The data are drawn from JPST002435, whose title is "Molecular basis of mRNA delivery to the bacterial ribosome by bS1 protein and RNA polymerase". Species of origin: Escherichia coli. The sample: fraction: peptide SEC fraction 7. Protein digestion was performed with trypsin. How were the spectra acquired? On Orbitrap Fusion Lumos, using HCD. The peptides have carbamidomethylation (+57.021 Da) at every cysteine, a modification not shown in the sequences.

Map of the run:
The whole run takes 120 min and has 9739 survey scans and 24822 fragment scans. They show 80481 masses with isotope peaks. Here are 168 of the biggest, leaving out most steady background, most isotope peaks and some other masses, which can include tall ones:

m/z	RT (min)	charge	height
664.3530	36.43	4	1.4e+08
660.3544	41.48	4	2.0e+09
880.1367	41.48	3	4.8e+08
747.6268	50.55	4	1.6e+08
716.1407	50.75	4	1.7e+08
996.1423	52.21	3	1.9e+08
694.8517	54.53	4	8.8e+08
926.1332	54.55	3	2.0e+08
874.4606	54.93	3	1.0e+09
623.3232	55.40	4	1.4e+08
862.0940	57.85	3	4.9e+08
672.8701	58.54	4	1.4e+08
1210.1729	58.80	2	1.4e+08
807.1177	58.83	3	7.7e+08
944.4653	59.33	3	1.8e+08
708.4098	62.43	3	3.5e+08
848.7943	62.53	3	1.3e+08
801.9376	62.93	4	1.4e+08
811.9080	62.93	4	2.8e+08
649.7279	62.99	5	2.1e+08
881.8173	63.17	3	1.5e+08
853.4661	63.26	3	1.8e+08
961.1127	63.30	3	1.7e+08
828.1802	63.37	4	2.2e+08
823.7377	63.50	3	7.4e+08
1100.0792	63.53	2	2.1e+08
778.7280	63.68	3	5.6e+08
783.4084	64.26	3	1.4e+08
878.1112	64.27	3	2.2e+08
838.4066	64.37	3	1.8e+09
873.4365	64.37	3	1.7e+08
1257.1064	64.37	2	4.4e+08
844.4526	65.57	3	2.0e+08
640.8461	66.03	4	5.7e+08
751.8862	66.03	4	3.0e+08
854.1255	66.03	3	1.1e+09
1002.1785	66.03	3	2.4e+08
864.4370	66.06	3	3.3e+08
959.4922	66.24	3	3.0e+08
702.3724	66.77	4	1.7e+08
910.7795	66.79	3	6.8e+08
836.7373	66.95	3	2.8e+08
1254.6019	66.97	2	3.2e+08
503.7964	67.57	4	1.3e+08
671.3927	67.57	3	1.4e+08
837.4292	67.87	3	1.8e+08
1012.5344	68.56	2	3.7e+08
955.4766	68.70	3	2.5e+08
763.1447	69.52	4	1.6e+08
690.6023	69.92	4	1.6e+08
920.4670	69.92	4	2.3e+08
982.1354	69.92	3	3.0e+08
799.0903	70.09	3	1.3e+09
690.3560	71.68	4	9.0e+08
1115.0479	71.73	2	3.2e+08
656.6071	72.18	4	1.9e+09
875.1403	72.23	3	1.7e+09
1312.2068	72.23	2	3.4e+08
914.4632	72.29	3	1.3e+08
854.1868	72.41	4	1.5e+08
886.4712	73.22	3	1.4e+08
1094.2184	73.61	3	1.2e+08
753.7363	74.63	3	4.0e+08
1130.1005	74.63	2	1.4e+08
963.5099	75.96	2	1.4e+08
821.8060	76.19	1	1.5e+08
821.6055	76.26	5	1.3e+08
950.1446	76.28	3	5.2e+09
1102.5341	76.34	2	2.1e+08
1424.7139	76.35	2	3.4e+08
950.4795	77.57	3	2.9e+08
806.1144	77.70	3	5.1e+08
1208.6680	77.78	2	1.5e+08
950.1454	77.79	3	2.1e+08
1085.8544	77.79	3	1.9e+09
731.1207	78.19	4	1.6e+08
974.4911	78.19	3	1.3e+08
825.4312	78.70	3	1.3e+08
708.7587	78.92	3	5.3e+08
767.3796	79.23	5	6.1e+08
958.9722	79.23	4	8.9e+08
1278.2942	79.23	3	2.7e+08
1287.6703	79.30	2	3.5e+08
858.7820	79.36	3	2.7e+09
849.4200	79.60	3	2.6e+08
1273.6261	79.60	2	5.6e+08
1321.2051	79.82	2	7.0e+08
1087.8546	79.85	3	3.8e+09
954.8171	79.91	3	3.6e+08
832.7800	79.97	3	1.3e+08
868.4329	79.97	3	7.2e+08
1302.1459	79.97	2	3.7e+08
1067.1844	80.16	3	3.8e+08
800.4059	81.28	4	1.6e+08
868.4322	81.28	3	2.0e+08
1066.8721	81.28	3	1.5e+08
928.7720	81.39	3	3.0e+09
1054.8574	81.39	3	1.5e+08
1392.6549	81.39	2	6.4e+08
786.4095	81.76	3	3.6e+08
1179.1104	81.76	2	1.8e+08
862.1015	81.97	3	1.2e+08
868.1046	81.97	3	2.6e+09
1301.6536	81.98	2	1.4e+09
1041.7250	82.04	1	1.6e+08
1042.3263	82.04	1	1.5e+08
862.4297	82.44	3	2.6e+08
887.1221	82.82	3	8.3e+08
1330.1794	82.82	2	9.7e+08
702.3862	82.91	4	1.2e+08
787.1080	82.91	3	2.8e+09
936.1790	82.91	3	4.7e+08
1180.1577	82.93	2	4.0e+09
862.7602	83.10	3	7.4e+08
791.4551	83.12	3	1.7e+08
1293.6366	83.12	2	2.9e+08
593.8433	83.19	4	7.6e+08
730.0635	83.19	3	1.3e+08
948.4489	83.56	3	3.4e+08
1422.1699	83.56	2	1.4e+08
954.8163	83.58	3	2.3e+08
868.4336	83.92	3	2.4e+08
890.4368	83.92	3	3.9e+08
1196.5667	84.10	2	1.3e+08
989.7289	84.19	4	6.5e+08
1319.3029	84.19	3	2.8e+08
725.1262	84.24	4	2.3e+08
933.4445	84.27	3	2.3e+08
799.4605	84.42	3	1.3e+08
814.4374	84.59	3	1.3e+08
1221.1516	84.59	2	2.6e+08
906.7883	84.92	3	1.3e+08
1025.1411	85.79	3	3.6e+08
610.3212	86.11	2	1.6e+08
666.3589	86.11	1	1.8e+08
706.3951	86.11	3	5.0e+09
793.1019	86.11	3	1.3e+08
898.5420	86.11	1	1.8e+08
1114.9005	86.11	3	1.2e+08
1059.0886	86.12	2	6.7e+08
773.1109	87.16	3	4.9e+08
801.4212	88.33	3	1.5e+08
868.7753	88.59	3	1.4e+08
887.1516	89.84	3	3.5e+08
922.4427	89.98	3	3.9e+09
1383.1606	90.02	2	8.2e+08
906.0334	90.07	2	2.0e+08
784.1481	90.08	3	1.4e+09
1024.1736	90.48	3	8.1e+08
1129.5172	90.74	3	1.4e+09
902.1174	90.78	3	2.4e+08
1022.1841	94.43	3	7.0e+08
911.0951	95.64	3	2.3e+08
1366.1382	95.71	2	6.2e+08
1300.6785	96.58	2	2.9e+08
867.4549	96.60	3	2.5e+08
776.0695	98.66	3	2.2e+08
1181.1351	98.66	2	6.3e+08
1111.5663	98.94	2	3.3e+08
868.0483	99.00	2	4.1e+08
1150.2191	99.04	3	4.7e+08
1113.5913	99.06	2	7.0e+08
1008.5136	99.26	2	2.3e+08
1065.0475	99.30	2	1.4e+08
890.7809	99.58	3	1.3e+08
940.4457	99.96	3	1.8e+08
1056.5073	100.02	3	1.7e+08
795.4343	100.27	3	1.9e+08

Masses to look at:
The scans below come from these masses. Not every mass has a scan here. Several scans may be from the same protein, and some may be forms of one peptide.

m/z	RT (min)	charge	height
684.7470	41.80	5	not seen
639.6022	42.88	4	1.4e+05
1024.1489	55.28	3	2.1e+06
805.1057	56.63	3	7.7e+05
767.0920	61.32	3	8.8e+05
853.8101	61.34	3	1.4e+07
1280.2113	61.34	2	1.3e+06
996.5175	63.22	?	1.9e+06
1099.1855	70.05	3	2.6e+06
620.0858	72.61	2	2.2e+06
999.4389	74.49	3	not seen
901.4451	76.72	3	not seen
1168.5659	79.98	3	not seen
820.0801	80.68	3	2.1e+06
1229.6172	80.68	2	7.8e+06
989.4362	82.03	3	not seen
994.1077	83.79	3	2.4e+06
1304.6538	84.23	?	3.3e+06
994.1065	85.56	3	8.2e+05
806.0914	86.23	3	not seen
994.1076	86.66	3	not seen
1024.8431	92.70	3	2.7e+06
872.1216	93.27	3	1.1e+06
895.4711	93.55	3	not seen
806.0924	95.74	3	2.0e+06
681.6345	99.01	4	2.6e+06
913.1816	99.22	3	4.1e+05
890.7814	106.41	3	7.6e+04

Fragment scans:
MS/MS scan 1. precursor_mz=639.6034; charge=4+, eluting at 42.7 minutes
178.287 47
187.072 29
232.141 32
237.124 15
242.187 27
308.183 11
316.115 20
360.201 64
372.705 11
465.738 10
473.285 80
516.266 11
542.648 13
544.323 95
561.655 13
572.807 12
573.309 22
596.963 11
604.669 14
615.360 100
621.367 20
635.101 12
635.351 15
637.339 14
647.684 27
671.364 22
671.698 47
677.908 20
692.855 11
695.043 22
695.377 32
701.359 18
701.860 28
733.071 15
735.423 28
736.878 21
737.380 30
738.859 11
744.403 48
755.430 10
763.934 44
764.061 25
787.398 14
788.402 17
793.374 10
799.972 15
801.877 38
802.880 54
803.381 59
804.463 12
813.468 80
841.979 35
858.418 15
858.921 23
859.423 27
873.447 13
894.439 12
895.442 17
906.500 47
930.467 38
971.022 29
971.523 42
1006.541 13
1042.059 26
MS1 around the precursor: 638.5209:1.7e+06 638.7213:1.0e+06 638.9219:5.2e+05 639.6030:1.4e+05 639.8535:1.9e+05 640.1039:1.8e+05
Marked peaks: 232.141 y2, 360.201 y3, 473.285 y4, 544.323 y5, 615.360 y6, 308.183 y6++, 744.403 y7, 372.705 y7++, 873.447 y8, 930.467 y9, 465.738 y9++, 621.367 b11++, 677.908 b12++, 735.423 b13++, 763.934 b14++, 813.468 b15++, 542.648 b15+++, 841.979 b16++, 561.655 b16+++, 906.500 b17++, 604.669 b17+++, 971.022 b18++, 647.684 b18+++, 1006.541 b19++, 671.364 b19+++, 1042.059 b20++, 695.043 b20+++, 804.463 b15-H2O++, 635.101 prec-H2O++++, 635.351 prec-NH3++++, 187.072 int. GE, 316.115 int. GEE, 671.698 b19+++ 13C, 695.377 b20+++ 13C, 971.523 b18++ 13C
Match: RVVINKDTTTIIDGVGEEAAIQGR (prob. 0.99)

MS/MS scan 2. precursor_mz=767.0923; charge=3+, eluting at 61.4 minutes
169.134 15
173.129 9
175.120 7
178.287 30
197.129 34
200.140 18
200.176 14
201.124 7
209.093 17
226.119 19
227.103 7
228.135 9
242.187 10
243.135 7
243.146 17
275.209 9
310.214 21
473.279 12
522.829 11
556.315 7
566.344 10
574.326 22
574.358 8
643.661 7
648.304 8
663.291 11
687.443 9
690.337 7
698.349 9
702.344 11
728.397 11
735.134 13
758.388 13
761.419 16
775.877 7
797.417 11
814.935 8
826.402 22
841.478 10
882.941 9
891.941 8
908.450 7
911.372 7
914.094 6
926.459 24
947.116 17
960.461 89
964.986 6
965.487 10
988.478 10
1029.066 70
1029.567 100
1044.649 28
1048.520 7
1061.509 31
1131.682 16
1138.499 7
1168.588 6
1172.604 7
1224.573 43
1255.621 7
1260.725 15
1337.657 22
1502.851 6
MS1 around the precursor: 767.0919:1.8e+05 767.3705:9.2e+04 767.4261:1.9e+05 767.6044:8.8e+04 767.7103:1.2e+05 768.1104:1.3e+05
Marked peaks: 275.209 y2, 574.358 y5, 687.443 y6, 1044.649 y9, 522.829 y9++, 1131.682 y10, 566.344 y10++, 1260.725 y11, 1502.851 y13, 1029.066 y19++, 243.146 b2, 698.349 b7, 797.417 b8, 926.459 b9, 1168.588 b11, 1255.621 b12, 226.119 b2-NH3, 908.450 b9-H2O, 761.419 prec-NH3+++, 228.135 int. GAV, 1029.567 y19++ 13C
Match: NKPETGAVELESPFILLADKK (prob. 0.99)

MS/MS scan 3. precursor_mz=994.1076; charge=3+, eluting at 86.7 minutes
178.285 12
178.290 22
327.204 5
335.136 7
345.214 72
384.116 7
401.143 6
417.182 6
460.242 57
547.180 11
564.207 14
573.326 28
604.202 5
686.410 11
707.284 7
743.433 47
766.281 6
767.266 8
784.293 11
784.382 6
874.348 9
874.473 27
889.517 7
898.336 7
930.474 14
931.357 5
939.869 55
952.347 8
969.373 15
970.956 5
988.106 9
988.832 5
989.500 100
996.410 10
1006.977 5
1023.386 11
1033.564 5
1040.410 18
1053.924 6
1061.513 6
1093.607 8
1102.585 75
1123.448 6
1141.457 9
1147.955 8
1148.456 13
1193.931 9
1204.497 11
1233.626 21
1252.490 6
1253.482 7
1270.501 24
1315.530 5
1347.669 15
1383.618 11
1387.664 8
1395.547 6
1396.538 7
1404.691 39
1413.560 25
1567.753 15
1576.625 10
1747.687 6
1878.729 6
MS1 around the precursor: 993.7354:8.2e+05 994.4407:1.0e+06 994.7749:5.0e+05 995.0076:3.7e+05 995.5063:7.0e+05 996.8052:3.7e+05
Marked peaks: 345.214 y3, 460.242 y4, 573.326 y5, 686.410 y6, 743.433 y7, 874.473 y8, 989.500 y9, 1102.585 y10, 1233.626 y11, 1347.669 y12, 1404.691 y13, 1567.753 y14, 784.382 y14++, 970.956 y17++, 401.143 b5, 564.207 b6, 784.293 b8, 898.336 b9, 969.373 b10, 1040.410 b11, 1141.457 b12, 1270.501 b13, 1413.560 b14, 1576.625 b15, 1747.687 b17, 1878.729 b18, 327.204 y3-H2O, 1387.664 y13-NH3, 384.116 b5-NH3, 547.180 b6-NH3, 604.202 b7-NH3, 766.281 b8-H2O, 767.266 b8-NH3, 952.347 b10-NH3, 1023.386 b11-NH3, 1123.448 b12-H2O, 1252.490 b13-H2O, 1253.482 b13-NH3, 1395.547 b14-H2O, 1396.538 b14-NH3, 988.106 prec-H2O+++, 335.136 int. GNY, 417.182 int. IDMG
Match: GGDGNYGYNAATEE[Methyl]YGNMIDMGILDPTK (prob. 0.90)

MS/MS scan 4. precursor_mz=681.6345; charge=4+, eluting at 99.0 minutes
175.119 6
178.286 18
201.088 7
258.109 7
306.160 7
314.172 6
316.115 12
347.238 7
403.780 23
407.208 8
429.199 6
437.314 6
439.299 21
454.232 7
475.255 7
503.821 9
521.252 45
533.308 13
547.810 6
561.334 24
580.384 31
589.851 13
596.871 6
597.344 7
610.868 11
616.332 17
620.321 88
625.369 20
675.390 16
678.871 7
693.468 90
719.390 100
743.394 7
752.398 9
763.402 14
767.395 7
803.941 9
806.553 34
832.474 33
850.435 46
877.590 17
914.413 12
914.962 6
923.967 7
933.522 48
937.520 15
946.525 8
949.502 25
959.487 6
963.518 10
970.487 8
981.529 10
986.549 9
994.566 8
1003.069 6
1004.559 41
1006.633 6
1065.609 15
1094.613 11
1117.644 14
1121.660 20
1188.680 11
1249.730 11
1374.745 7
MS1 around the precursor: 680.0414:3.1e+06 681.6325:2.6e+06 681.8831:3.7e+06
Marked peaks: 175.119 y1, 306.160 y2, 407.208 y3, 521.252 y4, 620.321 y5, 719.390 y6, 832.474 y7, 933.522 y8, 1004.559 y9, 1117.644 y10, 1188.680 y11, 1374.745 y13, 752.398 y14++, 923.967 y17++, 959.487 y18++, 580.384 b6, 693.468 b7, 347.238 b7++, 806.553 b8, 403.780 b8++, 877.590 b9, 439.299 b9++, 1006.633 b10, 503.821 b10++, 1121.660 b11, 561.334 b11++, 610.868 b12++, 675.390 b13++, 803.941 b16++, 946.525 b19++, 1003.069 b20++, 986.549 y9-H2O, 678.871 y13-H2O++, 743.394 y14-H2O++, 850.435 y16-H2O++, 914.962 y17-H2O++, 937.520 b19-H2O++, 201.088 int. AE, 258.109 int. GEA, 314.172 int. IAE, 316.115 int. AED, 429.199 int. IAED, 437.314 int. PLLI
Match: AGKPLLIIAEDVEGEALATLVVNTMR (prob. 0.99)

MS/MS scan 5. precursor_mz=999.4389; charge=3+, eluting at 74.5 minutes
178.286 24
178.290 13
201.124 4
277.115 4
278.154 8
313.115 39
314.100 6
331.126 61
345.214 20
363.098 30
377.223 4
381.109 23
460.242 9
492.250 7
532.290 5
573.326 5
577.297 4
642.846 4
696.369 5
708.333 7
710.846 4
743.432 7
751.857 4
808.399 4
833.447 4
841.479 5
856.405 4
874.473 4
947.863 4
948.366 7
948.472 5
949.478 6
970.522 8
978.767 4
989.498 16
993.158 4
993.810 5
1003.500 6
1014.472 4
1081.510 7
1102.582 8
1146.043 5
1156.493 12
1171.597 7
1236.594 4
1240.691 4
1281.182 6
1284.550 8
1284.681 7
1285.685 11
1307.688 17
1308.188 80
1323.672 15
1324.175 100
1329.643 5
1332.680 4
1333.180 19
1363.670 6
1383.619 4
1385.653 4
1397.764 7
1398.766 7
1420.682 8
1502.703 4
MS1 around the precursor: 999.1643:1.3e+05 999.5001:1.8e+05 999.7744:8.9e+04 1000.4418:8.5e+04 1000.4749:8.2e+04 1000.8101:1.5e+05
Marked peaks: 345.214 y3, 460.242 y4, 573.326 y5, 743.432 y7, 874.473 y8, 989.498 y9, 1102.582 y10, 1363.670 y12, 1420.682 y13, 710.846 y13++, 1014.472 y18++
Match: GGDGNYGYNAATEE[Methyl]YGNM[Oxidation]IDMGILDPTK (prob. 0.15) / GGDGNYGYNAATE[Methyl]EYGNM[Oxidation]IDMGILDPTK (prob. 0.15)

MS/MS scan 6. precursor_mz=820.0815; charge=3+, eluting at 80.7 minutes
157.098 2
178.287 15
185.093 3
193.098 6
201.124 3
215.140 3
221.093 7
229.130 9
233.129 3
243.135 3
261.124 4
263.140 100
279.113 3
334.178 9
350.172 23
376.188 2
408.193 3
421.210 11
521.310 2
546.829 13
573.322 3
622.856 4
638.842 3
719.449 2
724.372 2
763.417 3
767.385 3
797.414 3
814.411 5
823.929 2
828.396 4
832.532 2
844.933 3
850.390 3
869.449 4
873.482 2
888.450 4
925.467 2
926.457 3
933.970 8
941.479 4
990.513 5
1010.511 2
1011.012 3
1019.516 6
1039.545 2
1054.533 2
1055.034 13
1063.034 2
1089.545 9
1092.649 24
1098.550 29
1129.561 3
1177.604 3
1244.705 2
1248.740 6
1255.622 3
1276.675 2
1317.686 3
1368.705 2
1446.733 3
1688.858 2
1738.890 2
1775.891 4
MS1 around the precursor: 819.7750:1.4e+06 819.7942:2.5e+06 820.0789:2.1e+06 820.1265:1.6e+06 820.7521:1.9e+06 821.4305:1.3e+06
Marked peaks: 263.140 y2, 350.172 y3, 1019.516 y18++, 1063.034 y19++, 221.093 b2, 334.178 b3, 421.210 b4, 828.396 b7, 941.479 b8, 869.449 b16++, 933.970 b17++, 990.513 b18++, 1055.034 b19++, 1098.550 b20++, 1010.511 y18-H2O++, 1089.545 b20-H2O++, 193.098 a2, 814.411 prec-NH3+++, 157.098 int. SP-CO, 185.093 int. SP, 201.124 int. LS, 215.140 int. EL-CO, 233.129 int. PY-CO, 243.135 int. EL, 261.124 int. PY, 408.193 int. PYF, 763.417 int. PYFINK, 1011.012 y18-H2O++ 13C
Match: GYLSPYFINKPETGAVELESPF (prob. 0.90)

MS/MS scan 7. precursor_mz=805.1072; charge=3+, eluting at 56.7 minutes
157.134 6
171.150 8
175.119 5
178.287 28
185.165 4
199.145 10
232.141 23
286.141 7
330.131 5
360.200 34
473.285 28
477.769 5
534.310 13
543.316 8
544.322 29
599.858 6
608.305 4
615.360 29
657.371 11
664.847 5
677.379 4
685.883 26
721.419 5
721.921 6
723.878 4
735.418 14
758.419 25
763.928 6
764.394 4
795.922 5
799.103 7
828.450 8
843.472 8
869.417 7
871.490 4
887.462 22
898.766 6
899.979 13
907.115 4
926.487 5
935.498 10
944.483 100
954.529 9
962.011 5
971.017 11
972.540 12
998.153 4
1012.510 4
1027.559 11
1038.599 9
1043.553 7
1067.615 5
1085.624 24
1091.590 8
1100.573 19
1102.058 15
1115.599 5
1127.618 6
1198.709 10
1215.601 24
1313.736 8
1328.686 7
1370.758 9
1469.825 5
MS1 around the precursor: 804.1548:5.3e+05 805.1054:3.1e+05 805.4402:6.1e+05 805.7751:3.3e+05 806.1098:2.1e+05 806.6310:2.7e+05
Compared with scan 1, this peptide measures about 142.08 Da lighter. The peaks in common include that scan's y2, y3, y4, y5 and y6. Moved by the same mass, divided by the ion's charge: scan 1's b18++ to 899.979 (b17++ here), b19++ to 935.498 (b18++ here), b20++ to 971.017 (b19++ here).
Marked peaks: 175.119 y1, 232.141 y2, 360.200 y3, 473.285 y4, 544.322 y5, 615.360 y6, 758.419 y7, 887.462 y8, 944.483 y9, 1043.553 y10, 1100.573 y11, 1215.601 y12, 608.305 y12++, 1328.686 y13, 664.847 y13++, 199.145 b2, 871.490 b8, 972.540 b9, 1085.624 b10, 543.316 b10++, 1198.709 b11, 599.858 b11++, 1313.736 b12, 657.371 b12++, 1370.758 b13, 685.883 b13++, 1469.825 b14, 735.418 b14++, 763.928 b15++, 828.450 b16++, 899.979 b17++, 935.498 b18++, 971.017 b19++, 1027.559 b20++, 1091.590 b21++, 954.529 b9-H2O, 477.769 b9-H2O++, 1067.615 b10-H2O, 534.310 b10-H2O++, 962.011 b19-H2O++, 171.150 a2, 799.103 prec-H2O+++, 286.141 int. IDG, 330.131 int. GEE[Methyl]
Match: VVINKDTTTIIDGVGEE[Methyl]AAIQGR (prob. 0.90)

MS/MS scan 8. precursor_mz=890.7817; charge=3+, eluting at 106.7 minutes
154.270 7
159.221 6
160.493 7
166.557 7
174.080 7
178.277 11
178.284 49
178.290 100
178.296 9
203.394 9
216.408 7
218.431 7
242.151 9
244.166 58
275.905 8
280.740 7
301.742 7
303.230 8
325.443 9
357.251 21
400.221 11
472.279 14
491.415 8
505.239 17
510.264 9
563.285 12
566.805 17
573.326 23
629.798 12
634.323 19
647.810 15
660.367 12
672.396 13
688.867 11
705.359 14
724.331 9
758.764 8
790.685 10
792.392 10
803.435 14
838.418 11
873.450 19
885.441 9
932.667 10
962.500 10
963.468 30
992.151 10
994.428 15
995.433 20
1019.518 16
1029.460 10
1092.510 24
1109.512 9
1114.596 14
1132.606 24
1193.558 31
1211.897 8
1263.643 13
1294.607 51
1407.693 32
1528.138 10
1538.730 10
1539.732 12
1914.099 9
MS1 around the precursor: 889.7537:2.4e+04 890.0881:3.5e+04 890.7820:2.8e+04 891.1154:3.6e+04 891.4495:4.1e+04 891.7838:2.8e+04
Marked peaks: 244.166 y2, 357.251 y3, 472.279 y4, 573.326 y5, 672.396 y6, 803.435 y7, 963.468 y8, 1092.510 y9, 1193.558 y10, 1294.607 y11, 647.810 y11++, 1407.693 y12, 1538.730 y13, 400.221 b4, 563.285 b5, 634.323 b6, 705.359 b7, 792.392 b8, 962.500 b10, 1019.518 b11, 1132.606 b12, 1263.643 b13, 873.450 b9-H2O, 1114.596 b12-H2O, 242.151 int. LQ, 1539.732 y13 13C
Match: SALQYAASVAGLMITTECMVTDLPK (prob. 0.99)

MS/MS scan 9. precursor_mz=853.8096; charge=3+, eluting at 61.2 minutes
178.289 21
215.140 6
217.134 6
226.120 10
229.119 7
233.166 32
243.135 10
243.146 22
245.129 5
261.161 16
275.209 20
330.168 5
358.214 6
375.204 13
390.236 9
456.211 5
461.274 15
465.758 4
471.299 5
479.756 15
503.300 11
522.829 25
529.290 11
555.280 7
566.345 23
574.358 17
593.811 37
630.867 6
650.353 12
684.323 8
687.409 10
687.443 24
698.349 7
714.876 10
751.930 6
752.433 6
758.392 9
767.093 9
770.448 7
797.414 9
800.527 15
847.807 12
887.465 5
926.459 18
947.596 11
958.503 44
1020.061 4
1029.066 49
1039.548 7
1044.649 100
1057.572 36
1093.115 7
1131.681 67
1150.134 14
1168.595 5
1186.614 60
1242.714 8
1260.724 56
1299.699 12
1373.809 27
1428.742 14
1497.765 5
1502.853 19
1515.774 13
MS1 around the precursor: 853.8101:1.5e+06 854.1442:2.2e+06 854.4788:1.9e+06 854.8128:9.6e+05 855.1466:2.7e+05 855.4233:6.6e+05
Against scan 2, the neutral mass is about 260.15 Da heavier. The two peak together, so the shorter may have broken off the longer in the ion source. Recurring here: scan 2's y6, y9, y9++, y10, y10++, y11, y13 and y19++. Shifted by that mass: that scan's b2 to 503.300 (b4 here), b7 to 958.503 (b9 here), b8 to 1057.572 (b10 here), b9 to 1186.614 (b11 here), b11 to 1428.742 (b13 here).
Marked peaks: 275.209 y2, 390.236 y3, 461.274 y4, 574.358 y5, 687.443 y6, 800.527 y7, 947.596 y8, 1044.649 y9, 522.829 y9++, 1131.681 y10, 566.345 y10++, 1260.724 y11, 630.867 y11++, 1373.809 y12, 687.409 y12++, 1502.853 y13, 751.930 y13++, 1029.066 y19++, 1093.115 y20++, 1150.134 y21++, 767.093 y21+++, 261.161 b2, 375.204 b3, 503.300 b4, 887.465 b8, 958.503 b9, 479.756 b9++, 1057.572 b10, 529.290 b10++, 1186.614 b11, 593.811 b11++, 1299.699 b12, 650.353 b12++, 1428.742 b13, 714.876 b13++, 1515.774 b14, 758.392 b14++, 1242.714 y11-H2O, 1020.061 y19-H2O++, 1168.595 b11-H2O, 1497.765 b14-H2O, 233.166 a2, 847.807 prec-H2O+++, 215.140 int. EL-CO, 217.134 int. PF-CO, 229.119 int. VE, 243.135 int. EL, 243.146 int. NK, 245.129 int. PF, 330.168 int. LES, 358.214 int. PFI, 456.211 int. PETGA, 471.299 int. PFIL, 555.280 int. PETGAV, 752.433 y13++ 13C
Match: FINKPETGAVELESPFILLADKK (prob. 0.99)

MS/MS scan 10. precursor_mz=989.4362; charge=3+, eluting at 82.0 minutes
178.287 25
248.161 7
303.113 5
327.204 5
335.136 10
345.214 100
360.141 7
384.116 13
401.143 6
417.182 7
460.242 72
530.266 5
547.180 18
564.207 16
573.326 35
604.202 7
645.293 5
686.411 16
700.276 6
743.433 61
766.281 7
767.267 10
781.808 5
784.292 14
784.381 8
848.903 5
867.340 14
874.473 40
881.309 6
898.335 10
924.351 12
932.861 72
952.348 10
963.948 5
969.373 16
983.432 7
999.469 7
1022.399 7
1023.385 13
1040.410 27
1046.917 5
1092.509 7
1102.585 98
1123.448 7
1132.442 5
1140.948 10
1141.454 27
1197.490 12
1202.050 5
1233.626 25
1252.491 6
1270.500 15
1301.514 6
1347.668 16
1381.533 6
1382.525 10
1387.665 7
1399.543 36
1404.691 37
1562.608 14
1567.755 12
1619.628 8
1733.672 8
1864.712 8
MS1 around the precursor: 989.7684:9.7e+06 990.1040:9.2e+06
Against scan 3, the neutral mass is about 14.01 Da lighter. The peaks in common include scan 3's y7, y8, y10, y11, y12, y13, y14 and y14++. Shifted by that mass, divided by the ion's charge: that scan's b14 to 1399.543, b15 to 1562.608, b17 to 1733.672, b18 to 1864.712, y17++ to 963.948.
Marked peaks: 248.161 y2, 345.214 y3, 460.242 y4, 573.326 y5, 686.411 y6, 743.433 y7, 874.473 y8, 1102.585 y10, 1233.626 y11, 1347.668 y12, 1404.691 y13, 1567.755 y14, 784.381 y14++, 848.903 y15++, 963.948 y17++, 999.469 y18++, 1202.050 y22++, 401.143 b5, 564.207 b6, 784.292 b8, 898.335 b9, 969.373 b10, 1040.410 b11, 1141.454 b12, 1270.500 b13, 1399.543 b14, 1562.608 b15, 1619.628 b16, 1733.672 b17, 1864.712 b18, 327.204 y3-H2O, 1387.665 y13-NH3, 384.116 b5-NH3, 547.180 b6-NH3, 604.202 b7-NH3, 766.281 b8-H2O, 767.267 b8-NH3, 881.309 b9-NH3, 952.348 b10-NH3, 1022.399 b11-H2O, 1023.385 b11-NH3, 1123.448 b12-H2O, 1252.491 b13-H2O, 1381.533 b14-H2O, 1382.525 b14-NH3, 983.432 prec-H2O+++, 303.113 int. GNM, 335.136 int. GNY, 360.141 int. TEE, 417.182 int. IDMG
Match: GGDGNYGYNAATEEYGNMIDMGILDPTK (prob. 0.99)

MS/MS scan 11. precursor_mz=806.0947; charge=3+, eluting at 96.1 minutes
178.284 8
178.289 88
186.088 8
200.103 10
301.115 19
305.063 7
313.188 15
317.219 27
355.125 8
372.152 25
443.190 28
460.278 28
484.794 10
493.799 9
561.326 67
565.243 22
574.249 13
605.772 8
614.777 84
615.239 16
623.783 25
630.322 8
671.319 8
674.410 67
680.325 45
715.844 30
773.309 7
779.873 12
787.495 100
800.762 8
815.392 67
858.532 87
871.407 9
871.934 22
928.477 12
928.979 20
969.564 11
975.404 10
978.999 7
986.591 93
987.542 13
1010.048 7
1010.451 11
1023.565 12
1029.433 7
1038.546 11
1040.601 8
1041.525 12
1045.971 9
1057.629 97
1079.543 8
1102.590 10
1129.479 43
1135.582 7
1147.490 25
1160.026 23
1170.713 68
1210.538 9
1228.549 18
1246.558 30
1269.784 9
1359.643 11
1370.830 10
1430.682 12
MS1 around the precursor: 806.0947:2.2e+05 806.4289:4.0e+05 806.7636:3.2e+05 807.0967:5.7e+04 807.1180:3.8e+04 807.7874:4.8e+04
Marked peaks: 317.219 y3, 460.278 y4, 561.326 y5, 674.410 y6, 787.495 y7, 858.532 y8, 986.591 y9, 493.799 y9++, 1057.629 y10, 1170.713 y11, 1269.784 y12, 1370.830 y13, 987.542 y20++, 186.088 b2, 301.115 b3, 372.152 b4, 443.190 b5, 615.239 b7, 773.309 b9, 975.404 b11, 1147.490 b13, 1246.558 b14, 1359.643 b15, 1430.682 b16, 969.564 y9-NH3, 484.794 y9-H2O++, 1040.601 y10-NH3, 355.125 b4-NH3, 1129.479 b13-H2O, 1228.549 b14-H2O, 200.103 int. AQ, 313.188 int. LAQ
Match: ANDAAGDGTTTATVLAQAIITE[Methyl]GLK (prob. 0.90)

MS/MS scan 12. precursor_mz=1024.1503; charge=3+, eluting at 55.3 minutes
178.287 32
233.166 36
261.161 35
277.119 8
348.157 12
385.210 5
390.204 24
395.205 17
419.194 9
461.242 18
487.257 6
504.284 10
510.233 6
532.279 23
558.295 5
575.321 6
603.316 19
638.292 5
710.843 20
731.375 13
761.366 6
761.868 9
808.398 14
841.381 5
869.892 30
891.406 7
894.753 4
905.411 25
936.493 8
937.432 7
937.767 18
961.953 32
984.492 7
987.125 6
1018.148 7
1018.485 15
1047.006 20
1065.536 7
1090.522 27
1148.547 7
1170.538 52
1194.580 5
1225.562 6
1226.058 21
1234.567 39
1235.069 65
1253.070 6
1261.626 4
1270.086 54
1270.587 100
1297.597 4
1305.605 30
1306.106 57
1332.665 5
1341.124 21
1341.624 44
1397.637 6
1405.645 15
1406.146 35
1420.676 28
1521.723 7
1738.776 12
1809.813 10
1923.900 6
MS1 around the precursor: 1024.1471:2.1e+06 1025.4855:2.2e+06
Marked peaks: 395.205 y3, 510.233 y4, 638.292 y5, 808.398 y7, 936.493 y8, 1065.536 y9, 1194.580 y10, 1420.676 y12, 710.843 y12++, 1521.723 y13, 761.366 y13++, 841.381 y14++, 1738.776 y15, 869.892 y15++, 1809.813 y16, 905.411 y16++, 961.953 y17++, 1047.006 y19++, 1090.522 y20++, 1170.538 y21++, 1234.567 y22++, 1270.086 y23++, 1305.605 y24++, 1341.124 y25++, 1405.645 y26++, 937.432 y26+++, 261.161 b2, 390.204 b3, 461.242 b4, 532.279 b5, 603.316 b6, 731.375 b7, 891.406 b8, 1148.547 b11, 1261.626 b12, 1332.665 b13, 1225.562 y22-H2O++, 1226.058 y22-NH3++, 233.166 a2, 504.284 a5, 575.321 a6, 1018.148 prec-H2O+++, 277.119 int. FE, 348.157 int. FEA, 419.194 int. FEAA, 761.868 y13++ 13C, 937.767 y26+++ 13C, 1018.485 prec-H2O+++ 13C, 1235.069 y22++ 13C, 1270.587 y23++ 13C, 1306.106 y24++ 13C, 1341.624 y25++ 13C, 1406.146 y26++ 13C
Match: LFEAAAQCSGILAGCTPEEEKGLQDYGR (prob. 0.99)

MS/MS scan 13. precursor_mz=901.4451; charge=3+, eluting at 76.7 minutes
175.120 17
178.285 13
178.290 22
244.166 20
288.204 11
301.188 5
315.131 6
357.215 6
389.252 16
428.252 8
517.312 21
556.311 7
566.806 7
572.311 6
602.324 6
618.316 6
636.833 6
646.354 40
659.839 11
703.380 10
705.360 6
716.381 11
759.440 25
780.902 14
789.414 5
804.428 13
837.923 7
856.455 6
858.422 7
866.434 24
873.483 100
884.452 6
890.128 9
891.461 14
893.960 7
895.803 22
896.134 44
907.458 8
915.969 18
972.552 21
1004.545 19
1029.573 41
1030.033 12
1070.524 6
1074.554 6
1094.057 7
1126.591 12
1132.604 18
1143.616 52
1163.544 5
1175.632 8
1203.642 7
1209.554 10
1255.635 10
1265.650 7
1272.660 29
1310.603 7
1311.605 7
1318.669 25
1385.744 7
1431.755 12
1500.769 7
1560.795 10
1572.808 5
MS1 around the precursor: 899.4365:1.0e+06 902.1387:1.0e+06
Compared with scan 8, the neutral mass is about 31.99 Da heavier. Shared peaks include that scan's b7, b12 and y2.
Marked peaks: 244.166 y2, 1209.554 y10, 1310.603 y11, 1070.524 y20++, 705.360 b7, 891.461 b9, 1132.604 b12, 1311.605 y11 13C
Match: SALQYAASVAGLM[Oxidation]ITTECM[Oxidation]VTDLPK (prob. 0.90)

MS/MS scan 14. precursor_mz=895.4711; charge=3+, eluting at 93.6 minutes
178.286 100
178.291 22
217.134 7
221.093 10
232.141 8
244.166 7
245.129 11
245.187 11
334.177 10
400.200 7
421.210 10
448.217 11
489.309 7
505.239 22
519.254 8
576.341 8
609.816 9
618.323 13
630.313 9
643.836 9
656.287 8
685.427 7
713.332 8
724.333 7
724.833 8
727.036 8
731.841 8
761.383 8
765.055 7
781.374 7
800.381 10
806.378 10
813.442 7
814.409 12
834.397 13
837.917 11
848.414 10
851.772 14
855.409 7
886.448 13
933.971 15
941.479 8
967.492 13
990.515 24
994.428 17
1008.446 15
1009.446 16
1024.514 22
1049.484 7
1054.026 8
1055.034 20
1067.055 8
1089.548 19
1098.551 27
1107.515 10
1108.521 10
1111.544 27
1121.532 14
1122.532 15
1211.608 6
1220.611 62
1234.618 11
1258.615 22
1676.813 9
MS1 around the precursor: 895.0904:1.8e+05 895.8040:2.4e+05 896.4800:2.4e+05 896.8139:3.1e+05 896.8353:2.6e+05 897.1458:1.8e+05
Against scan 6, this peptide measures about 226.17 Da heavier. The peaks in common include scan 6's b2, b3, b4, b8, b17++, b18++, b19++ and b20++. Moved by the same mass: that scan's y2 to 489.309 (y4 here), y3 to 576.341 (y5 here).
Marked peaks: 245.187 y2, 489.309 y4, 576.341 y5, 221.093 b2, 334.177 b3, 421.210 b4, 941.479 b8, 933.971 b17++, 990.515 b18++, 1055.034 b19++, 1098.551 b20++, 1220.611 b22++, 1089.548 b20-H2O++, 1211.608 b22-H2O++
Match: GYLSPYFINKPETGAVELESPFIL (prob. 0.90)

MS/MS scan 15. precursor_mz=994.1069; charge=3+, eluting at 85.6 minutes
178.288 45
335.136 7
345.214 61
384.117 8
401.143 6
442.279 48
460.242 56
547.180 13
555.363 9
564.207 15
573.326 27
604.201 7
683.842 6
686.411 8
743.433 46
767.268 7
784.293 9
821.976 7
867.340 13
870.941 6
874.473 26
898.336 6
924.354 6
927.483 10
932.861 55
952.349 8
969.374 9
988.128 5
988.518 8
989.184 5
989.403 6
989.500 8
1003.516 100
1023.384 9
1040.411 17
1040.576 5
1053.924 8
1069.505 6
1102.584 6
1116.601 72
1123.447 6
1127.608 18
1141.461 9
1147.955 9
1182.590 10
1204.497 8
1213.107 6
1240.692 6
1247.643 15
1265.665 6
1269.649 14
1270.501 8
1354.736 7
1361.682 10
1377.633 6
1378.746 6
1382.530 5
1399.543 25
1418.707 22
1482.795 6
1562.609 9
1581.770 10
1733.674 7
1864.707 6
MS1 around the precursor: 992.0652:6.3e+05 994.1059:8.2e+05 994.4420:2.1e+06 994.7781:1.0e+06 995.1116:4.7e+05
Marked peaks: -
Match: no confident match

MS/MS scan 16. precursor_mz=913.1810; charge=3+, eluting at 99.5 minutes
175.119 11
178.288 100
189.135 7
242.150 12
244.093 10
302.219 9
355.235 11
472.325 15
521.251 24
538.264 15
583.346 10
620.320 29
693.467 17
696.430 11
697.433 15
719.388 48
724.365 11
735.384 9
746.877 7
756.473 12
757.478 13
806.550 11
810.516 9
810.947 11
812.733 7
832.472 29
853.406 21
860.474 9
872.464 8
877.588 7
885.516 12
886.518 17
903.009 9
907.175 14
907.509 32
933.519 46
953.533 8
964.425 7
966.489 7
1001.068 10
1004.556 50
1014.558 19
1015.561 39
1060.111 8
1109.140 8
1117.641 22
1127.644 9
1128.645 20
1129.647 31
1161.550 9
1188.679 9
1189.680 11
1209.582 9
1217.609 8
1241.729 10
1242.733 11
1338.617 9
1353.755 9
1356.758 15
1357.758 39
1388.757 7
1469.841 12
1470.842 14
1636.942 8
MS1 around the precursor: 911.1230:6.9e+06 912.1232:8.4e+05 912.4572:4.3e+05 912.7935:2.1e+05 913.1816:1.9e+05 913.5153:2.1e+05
Against scan 4, the neutral mass is about 14.01 Da heavier. Shared peaks include that scan's y4, y5, y6, y7, y8, y9, y10 and y11. Moved by the same mass, divided by the ion's charge: that scan's b16++ to 810.947, b19++ to 953.533, y13 to 1388.757, y18++ to 966.489.
Marked peaks: 175.119 y1, 521.251 y4, 620.320 y5, 719.388 y6, 832.472 y7, 933.519 y8, 1004.556 y9, 1117.641 y10, 1188.679 y11, 1388.757 y13, 966.489 y18++, 693.467 b7, 806.550 b8, 877.588 b9, 810.947 b16++, 903.009 b18++, 953.533 b19++, 1109.140 b22++, 1001.068 b20-H2O++, 907.175 prec-H2O+++, 907.509 prec-NH3+++, 1189.680 y11 13C
Match: AGKPLLIIAEDVEGE[Methyl]ALATLVVNTMR (prob. 0.75) / AGKPLLIIAEDVE[Methyl]GEALATLVVNTMR (prob. 0.05) / AGKPLLIIAE[Methyl]DVEGEALATLVVNTMR (prob. 0.05)

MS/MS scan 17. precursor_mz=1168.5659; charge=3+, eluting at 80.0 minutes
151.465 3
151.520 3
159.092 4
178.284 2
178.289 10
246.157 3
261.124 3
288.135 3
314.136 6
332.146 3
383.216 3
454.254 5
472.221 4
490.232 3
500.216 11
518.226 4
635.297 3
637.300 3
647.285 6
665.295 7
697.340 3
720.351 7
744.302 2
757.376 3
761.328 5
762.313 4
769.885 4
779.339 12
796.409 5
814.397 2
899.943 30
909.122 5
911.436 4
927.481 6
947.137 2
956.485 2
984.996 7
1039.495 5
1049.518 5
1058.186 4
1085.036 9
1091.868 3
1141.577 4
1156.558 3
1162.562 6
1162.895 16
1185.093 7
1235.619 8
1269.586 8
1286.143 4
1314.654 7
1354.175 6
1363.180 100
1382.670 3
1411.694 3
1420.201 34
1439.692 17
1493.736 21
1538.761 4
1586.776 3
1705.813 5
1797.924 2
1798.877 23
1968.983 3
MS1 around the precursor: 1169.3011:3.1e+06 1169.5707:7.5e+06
Marked peaks: 246.157 y2, 383.216 y3, 454.254 y4, 697.340 y6, 796.409 y7, 911.436 y8, 1039.495 y9, 1269.586 y11, 635.297 y11++, 1382.670 y12, 1439.692 y13, 720.351 y13++, 1538.761 y14, 769.885 y14++, 1798.877 y16, 899.943 y16++, 956.485 y17++, 1968.983 y18, 984.996 y18++, 1049.518 y19++, 1085.036 y20++, 1141.577 y21++, 1185.093 y22++, 1235.619 y23++, 1286.143 y24++, 1314.654 y25++, 1363.180 y26++, 1420.201 y27++, 1493.736 y28++, 1586.776 y29++, 1058.186 y29+++, 1091.868 y30+++, 332.146 b3, 518.226 b4, 665.295 b5, 779.339 b6, 1705.813 b16, 1354.175 y26-H2O++, 1411.694 y27-NH3++, 314.136 b3-H2O, 500.216 b4-H2O, 647.285 b5-H2O, 761.328 b6-H2O, 762.313 b6-NH3, 490.232 a4, 637.300 a5, 1162.562 prec-H2O+++, 1162.895 prec-NH3+++, 261.124 int. PY, 288.135 int. TW, 159.092 immonium W
Match: ETTWFNPGTTSLAEGLPYVGLTEQDVQDAHAR (prob. 0.99)

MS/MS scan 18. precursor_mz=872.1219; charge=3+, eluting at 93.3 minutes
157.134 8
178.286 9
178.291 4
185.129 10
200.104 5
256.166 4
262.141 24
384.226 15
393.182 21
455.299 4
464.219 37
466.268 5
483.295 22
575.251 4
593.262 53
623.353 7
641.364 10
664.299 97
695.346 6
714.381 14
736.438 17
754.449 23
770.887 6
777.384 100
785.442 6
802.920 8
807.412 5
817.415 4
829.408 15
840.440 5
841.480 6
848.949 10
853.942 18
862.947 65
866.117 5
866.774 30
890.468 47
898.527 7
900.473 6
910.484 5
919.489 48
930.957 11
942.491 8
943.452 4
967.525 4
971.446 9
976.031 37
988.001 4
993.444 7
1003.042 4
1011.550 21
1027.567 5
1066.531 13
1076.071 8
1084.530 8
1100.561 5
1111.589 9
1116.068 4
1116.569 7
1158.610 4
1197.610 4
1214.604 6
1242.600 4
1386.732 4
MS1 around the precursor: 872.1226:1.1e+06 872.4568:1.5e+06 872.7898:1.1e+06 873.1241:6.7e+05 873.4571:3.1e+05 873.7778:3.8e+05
Marked peaks: 262.141 y2, 393.182 y3, 464.219 y4, 593.262 y5, 664.299 y6, 777.384 y7, 890.468 y8, 1386.732 y13, 930.957 y18++, 1066.531 y21++, 1116.068 y22++, 185.129 b2, 256.166 b3, 384.226 b4, 483.295 b5, 641.364 b7, 754.449 b8, 841.480 b9, 862.947 b18++, 919.489 b19++, 976.031 b20++, 1011.550 b21++, 1076.071 b22++, 1111.589 b23++, 575.251 y5-H2O, 466.268 b5-NH3, 623.353 b7-H2O, 736.438 b8-H2O, 853.942 b18-H2O++, 910.484 b19-H2O++, 967.525 b20-NH3++, 1003.042 b21-NH3++, 157.134 a2, 455.299 a5, 866.117 prec-H2O+++, 200.104 int. AQ, 1116.569 y22++ 13C
Match: AIAQVGTISANSDET[Dehydrated]VGKLIAEAMDK (prob. 0.30) / AIAQVGTISANSDE[Dehydrated]TVGKLIAEAMDK (prob. 0.20) / AIAQVGTISANSD[Dehydrated]ETVGKLIAEAMDK (prob. 0.15) / AIAQVGTISANS[Dehydrated]DETVGKLIAEAMDK (prob. 0.15)

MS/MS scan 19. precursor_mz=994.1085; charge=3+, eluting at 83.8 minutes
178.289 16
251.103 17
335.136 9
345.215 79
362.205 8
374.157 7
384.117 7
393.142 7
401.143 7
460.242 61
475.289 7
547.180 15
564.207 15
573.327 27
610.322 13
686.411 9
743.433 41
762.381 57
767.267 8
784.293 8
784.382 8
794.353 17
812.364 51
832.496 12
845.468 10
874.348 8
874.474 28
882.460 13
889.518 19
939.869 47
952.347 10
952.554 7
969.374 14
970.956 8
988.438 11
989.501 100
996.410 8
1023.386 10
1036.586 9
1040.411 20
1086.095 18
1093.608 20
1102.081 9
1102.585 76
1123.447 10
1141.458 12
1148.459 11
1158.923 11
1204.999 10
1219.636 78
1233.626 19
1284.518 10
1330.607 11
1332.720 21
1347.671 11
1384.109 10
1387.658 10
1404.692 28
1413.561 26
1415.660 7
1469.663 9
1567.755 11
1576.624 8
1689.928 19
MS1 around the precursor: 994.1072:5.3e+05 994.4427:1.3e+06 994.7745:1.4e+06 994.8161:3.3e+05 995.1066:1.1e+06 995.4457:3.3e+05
Same precursor as scan 3, but 3 min earlier. A modification may sit on another residue here, which would move the fragments between the two sites. Shared peaks include scan 3's y9, y10, y11, y12, y13, y14, y14++ and y17++.
Marked peaks: 345.215 y3, 460.242 y4, 573.327 y5, 686.411 y6, 743.433 y7, 874.474 y8, 989.501 y9, 1102.585 y10, 1233.626 y11, 1347.671 y12, 1404.692 y13, 1567.755 y14, 784.382 y14++, 970.956 y17++, 401.143 b5, 564.207 b6, 784.293 b8, 969.374 b10, 1040.411 b11, 1141.458 b12, 1284.518 b13, 1413.561 b14, 1576.624 b15, 1387.658 y13-NH3, 384.117 b5-NH3, 547.180 b6-NH3, 767.267 b8-NH3, 952.347 b10-NH3, 1023.386 b11-NH3, 1123.447 b12-H2O, 988.438 prec-NH3+++, 335.136 int. GNY, 374.157 int. TE[Methyl]E
Match: GGDGNYGYNAATE[Methyl]EYGNMIDMGILDPTK (prob. 0.75) / GGDGNYGYNAATEE[Methyl]YGNMIDMGILDPTK (prob. 0.15)

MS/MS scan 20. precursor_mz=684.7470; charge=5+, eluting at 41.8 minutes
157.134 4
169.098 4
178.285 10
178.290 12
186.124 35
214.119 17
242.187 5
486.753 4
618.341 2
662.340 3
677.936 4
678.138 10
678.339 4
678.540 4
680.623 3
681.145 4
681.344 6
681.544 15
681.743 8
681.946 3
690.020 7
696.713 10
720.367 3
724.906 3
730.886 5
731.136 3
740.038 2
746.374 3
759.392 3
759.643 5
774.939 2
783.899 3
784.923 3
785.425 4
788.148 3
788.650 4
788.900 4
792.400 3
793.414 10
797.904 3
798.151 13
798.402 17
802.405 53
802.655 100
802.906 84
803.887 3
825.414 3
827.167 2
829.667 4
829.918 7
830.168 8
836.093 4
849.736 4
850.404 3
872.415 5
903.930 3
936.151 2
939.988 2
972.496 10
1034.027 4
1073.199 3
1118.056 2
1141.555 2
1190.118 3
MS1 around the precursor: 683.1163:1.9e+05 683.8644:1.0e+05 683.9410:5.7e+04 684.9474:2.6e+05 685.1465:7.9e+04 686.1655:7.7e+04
Marked peaks: 618.341 y5, 972.496 y8, 486.753 y8++, 803.887 y14++, 872.415 y15++, 1034.027 y18++, 793.414 y21+++, 936.151 y25+++, 214.119 b2, 186.124 a2, 681.145 prec-H2O^5, 681.344 prec-NH3^5, 681.544 prec-NH3^5 13C, 681.743 prec-NH3^5 13C2, 681.946 prec-NH3^5 13C3
Match: NVGDDLNEGKPTLPLLHAMHHGTPEQAQMIR (prob. 0.90)

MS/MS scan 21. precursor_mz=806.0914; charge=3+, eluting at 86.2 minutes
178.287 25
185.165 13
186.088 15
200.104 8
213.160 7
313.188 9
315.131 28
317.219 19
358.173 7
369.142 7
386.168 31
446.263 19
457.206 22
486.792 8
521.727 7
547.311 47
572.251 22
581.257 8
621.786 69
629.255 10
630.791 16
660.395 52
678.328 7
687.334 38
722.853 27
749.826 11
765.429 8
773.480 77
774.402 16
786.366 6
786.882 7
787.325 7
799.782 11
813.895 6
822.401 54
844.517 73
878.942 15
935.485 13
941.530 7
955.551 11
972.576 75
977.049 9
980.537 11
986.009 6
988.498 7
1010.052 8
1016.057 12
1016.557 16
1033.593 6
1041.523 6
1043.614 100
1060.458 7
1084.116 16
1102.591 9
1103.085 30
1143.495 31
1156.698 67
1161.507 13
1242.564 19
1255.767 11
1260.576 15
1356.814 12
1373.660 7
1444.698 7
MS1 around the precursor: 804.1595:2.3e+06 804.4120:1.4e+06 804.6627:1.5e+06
Marked peaks: -
Match: unidentified

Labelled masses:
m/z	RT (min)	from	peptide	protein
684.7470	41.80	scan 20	NVGDDLNEGKPTLPLLHAMHHGTPEQAQMIR	ispB
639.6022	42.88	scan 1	RVVINKDTTTIIDGVGEEAAIQGR	groEL
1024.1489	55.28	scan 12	LFEAAAQCSGILAGCTPEEEKGLQDYGR	ispB
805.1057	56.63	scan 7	VVINKDTTTIIDGVGEE[Methyl]AAIQGR	groEL
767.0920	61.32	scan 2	NKPETGAVELESPFILLADKK	groEL
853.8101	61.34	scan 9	FINKPETGAVELESPFILLADKK	groEL
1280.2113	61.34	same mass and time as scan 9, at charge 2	FINKPETGAVELESPFILLADKK	groEL
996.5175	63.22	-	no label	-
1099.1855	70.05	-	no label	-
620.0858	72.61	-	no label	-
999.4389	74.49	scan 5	GGDGNYGYNAATEE[Methyl]YGNM[Oxidation]IDMGILDPTK (only a guess)	groEL, if the peptide is right
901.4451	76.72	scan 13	SALQYAASVAGLM[Oxidation]ITTECM[Oxidation]VTDLPK	groEL
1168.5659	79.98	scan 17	ETTWFNPGTTSLAEGLPYVGLTEQDVQDAHAR	dsdA
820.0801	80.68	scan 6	GYLSPYFINKPETGAVELESPF	groEL
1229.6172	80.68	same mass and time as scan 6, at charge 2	GYLSPYFINKPETGAVELESPF	groEL
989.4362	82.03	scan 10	GGDGNYGYNAATEEYGNMIDMGILDPTK	groEL
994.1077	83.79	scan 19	GGDGNYGYNAATE[Methyl]EYGNMIDMGILDPTK (site uncertain)	groEL
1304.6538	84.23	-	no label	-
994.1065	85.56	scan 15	no label	-
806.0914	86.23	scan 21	no label	-
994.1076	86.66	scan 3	GGDGNYGYNAATEE[Methyl]YGNMIDMGILDPTK	groEL
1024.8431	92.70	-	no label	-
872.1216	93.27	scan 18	AIAQVGTISANSDET[Dehydrated]VGKLIAEAMDK (site uncertain)	groEL
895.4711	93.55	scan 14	GYLSPYFINKPETGAVELESPFIL	groEL
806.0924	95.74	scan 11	ANDAAGDGTTTATVLAQAIITE[Methyl]GLK	groEL
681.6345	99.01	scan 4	AGKPLLIIAEDVEGEALATLVVNTMR	groEL
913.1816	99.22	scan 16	AGKPLLIIAEDVEGE[Methyl]ALATLVVNTMR (site uncertain)	groEL
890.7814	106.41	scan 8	SALQYAASVAGLMITTECMVTDLPK	groEL

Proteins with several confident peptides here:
- Scans 1, 2, 3, 4, 6, 7, 8, 9, 10, 11, 13, 14, 16, 18 and 19: 11 peptides of Chaperonin GroEL (groEL, P0A6F7). These scans cover residues 81-105, 143-168, 198-226, 243-268, 322-345, 471-498 and 502-526 of its 548 residues. Scan 5 may belong here too.
- Scans 12 and 20: 2 peptides of Octaprenyl diphosphate synthase (ispB, P0AD57). These scans cover residues 174-201 and 226-256 of its 323 residues.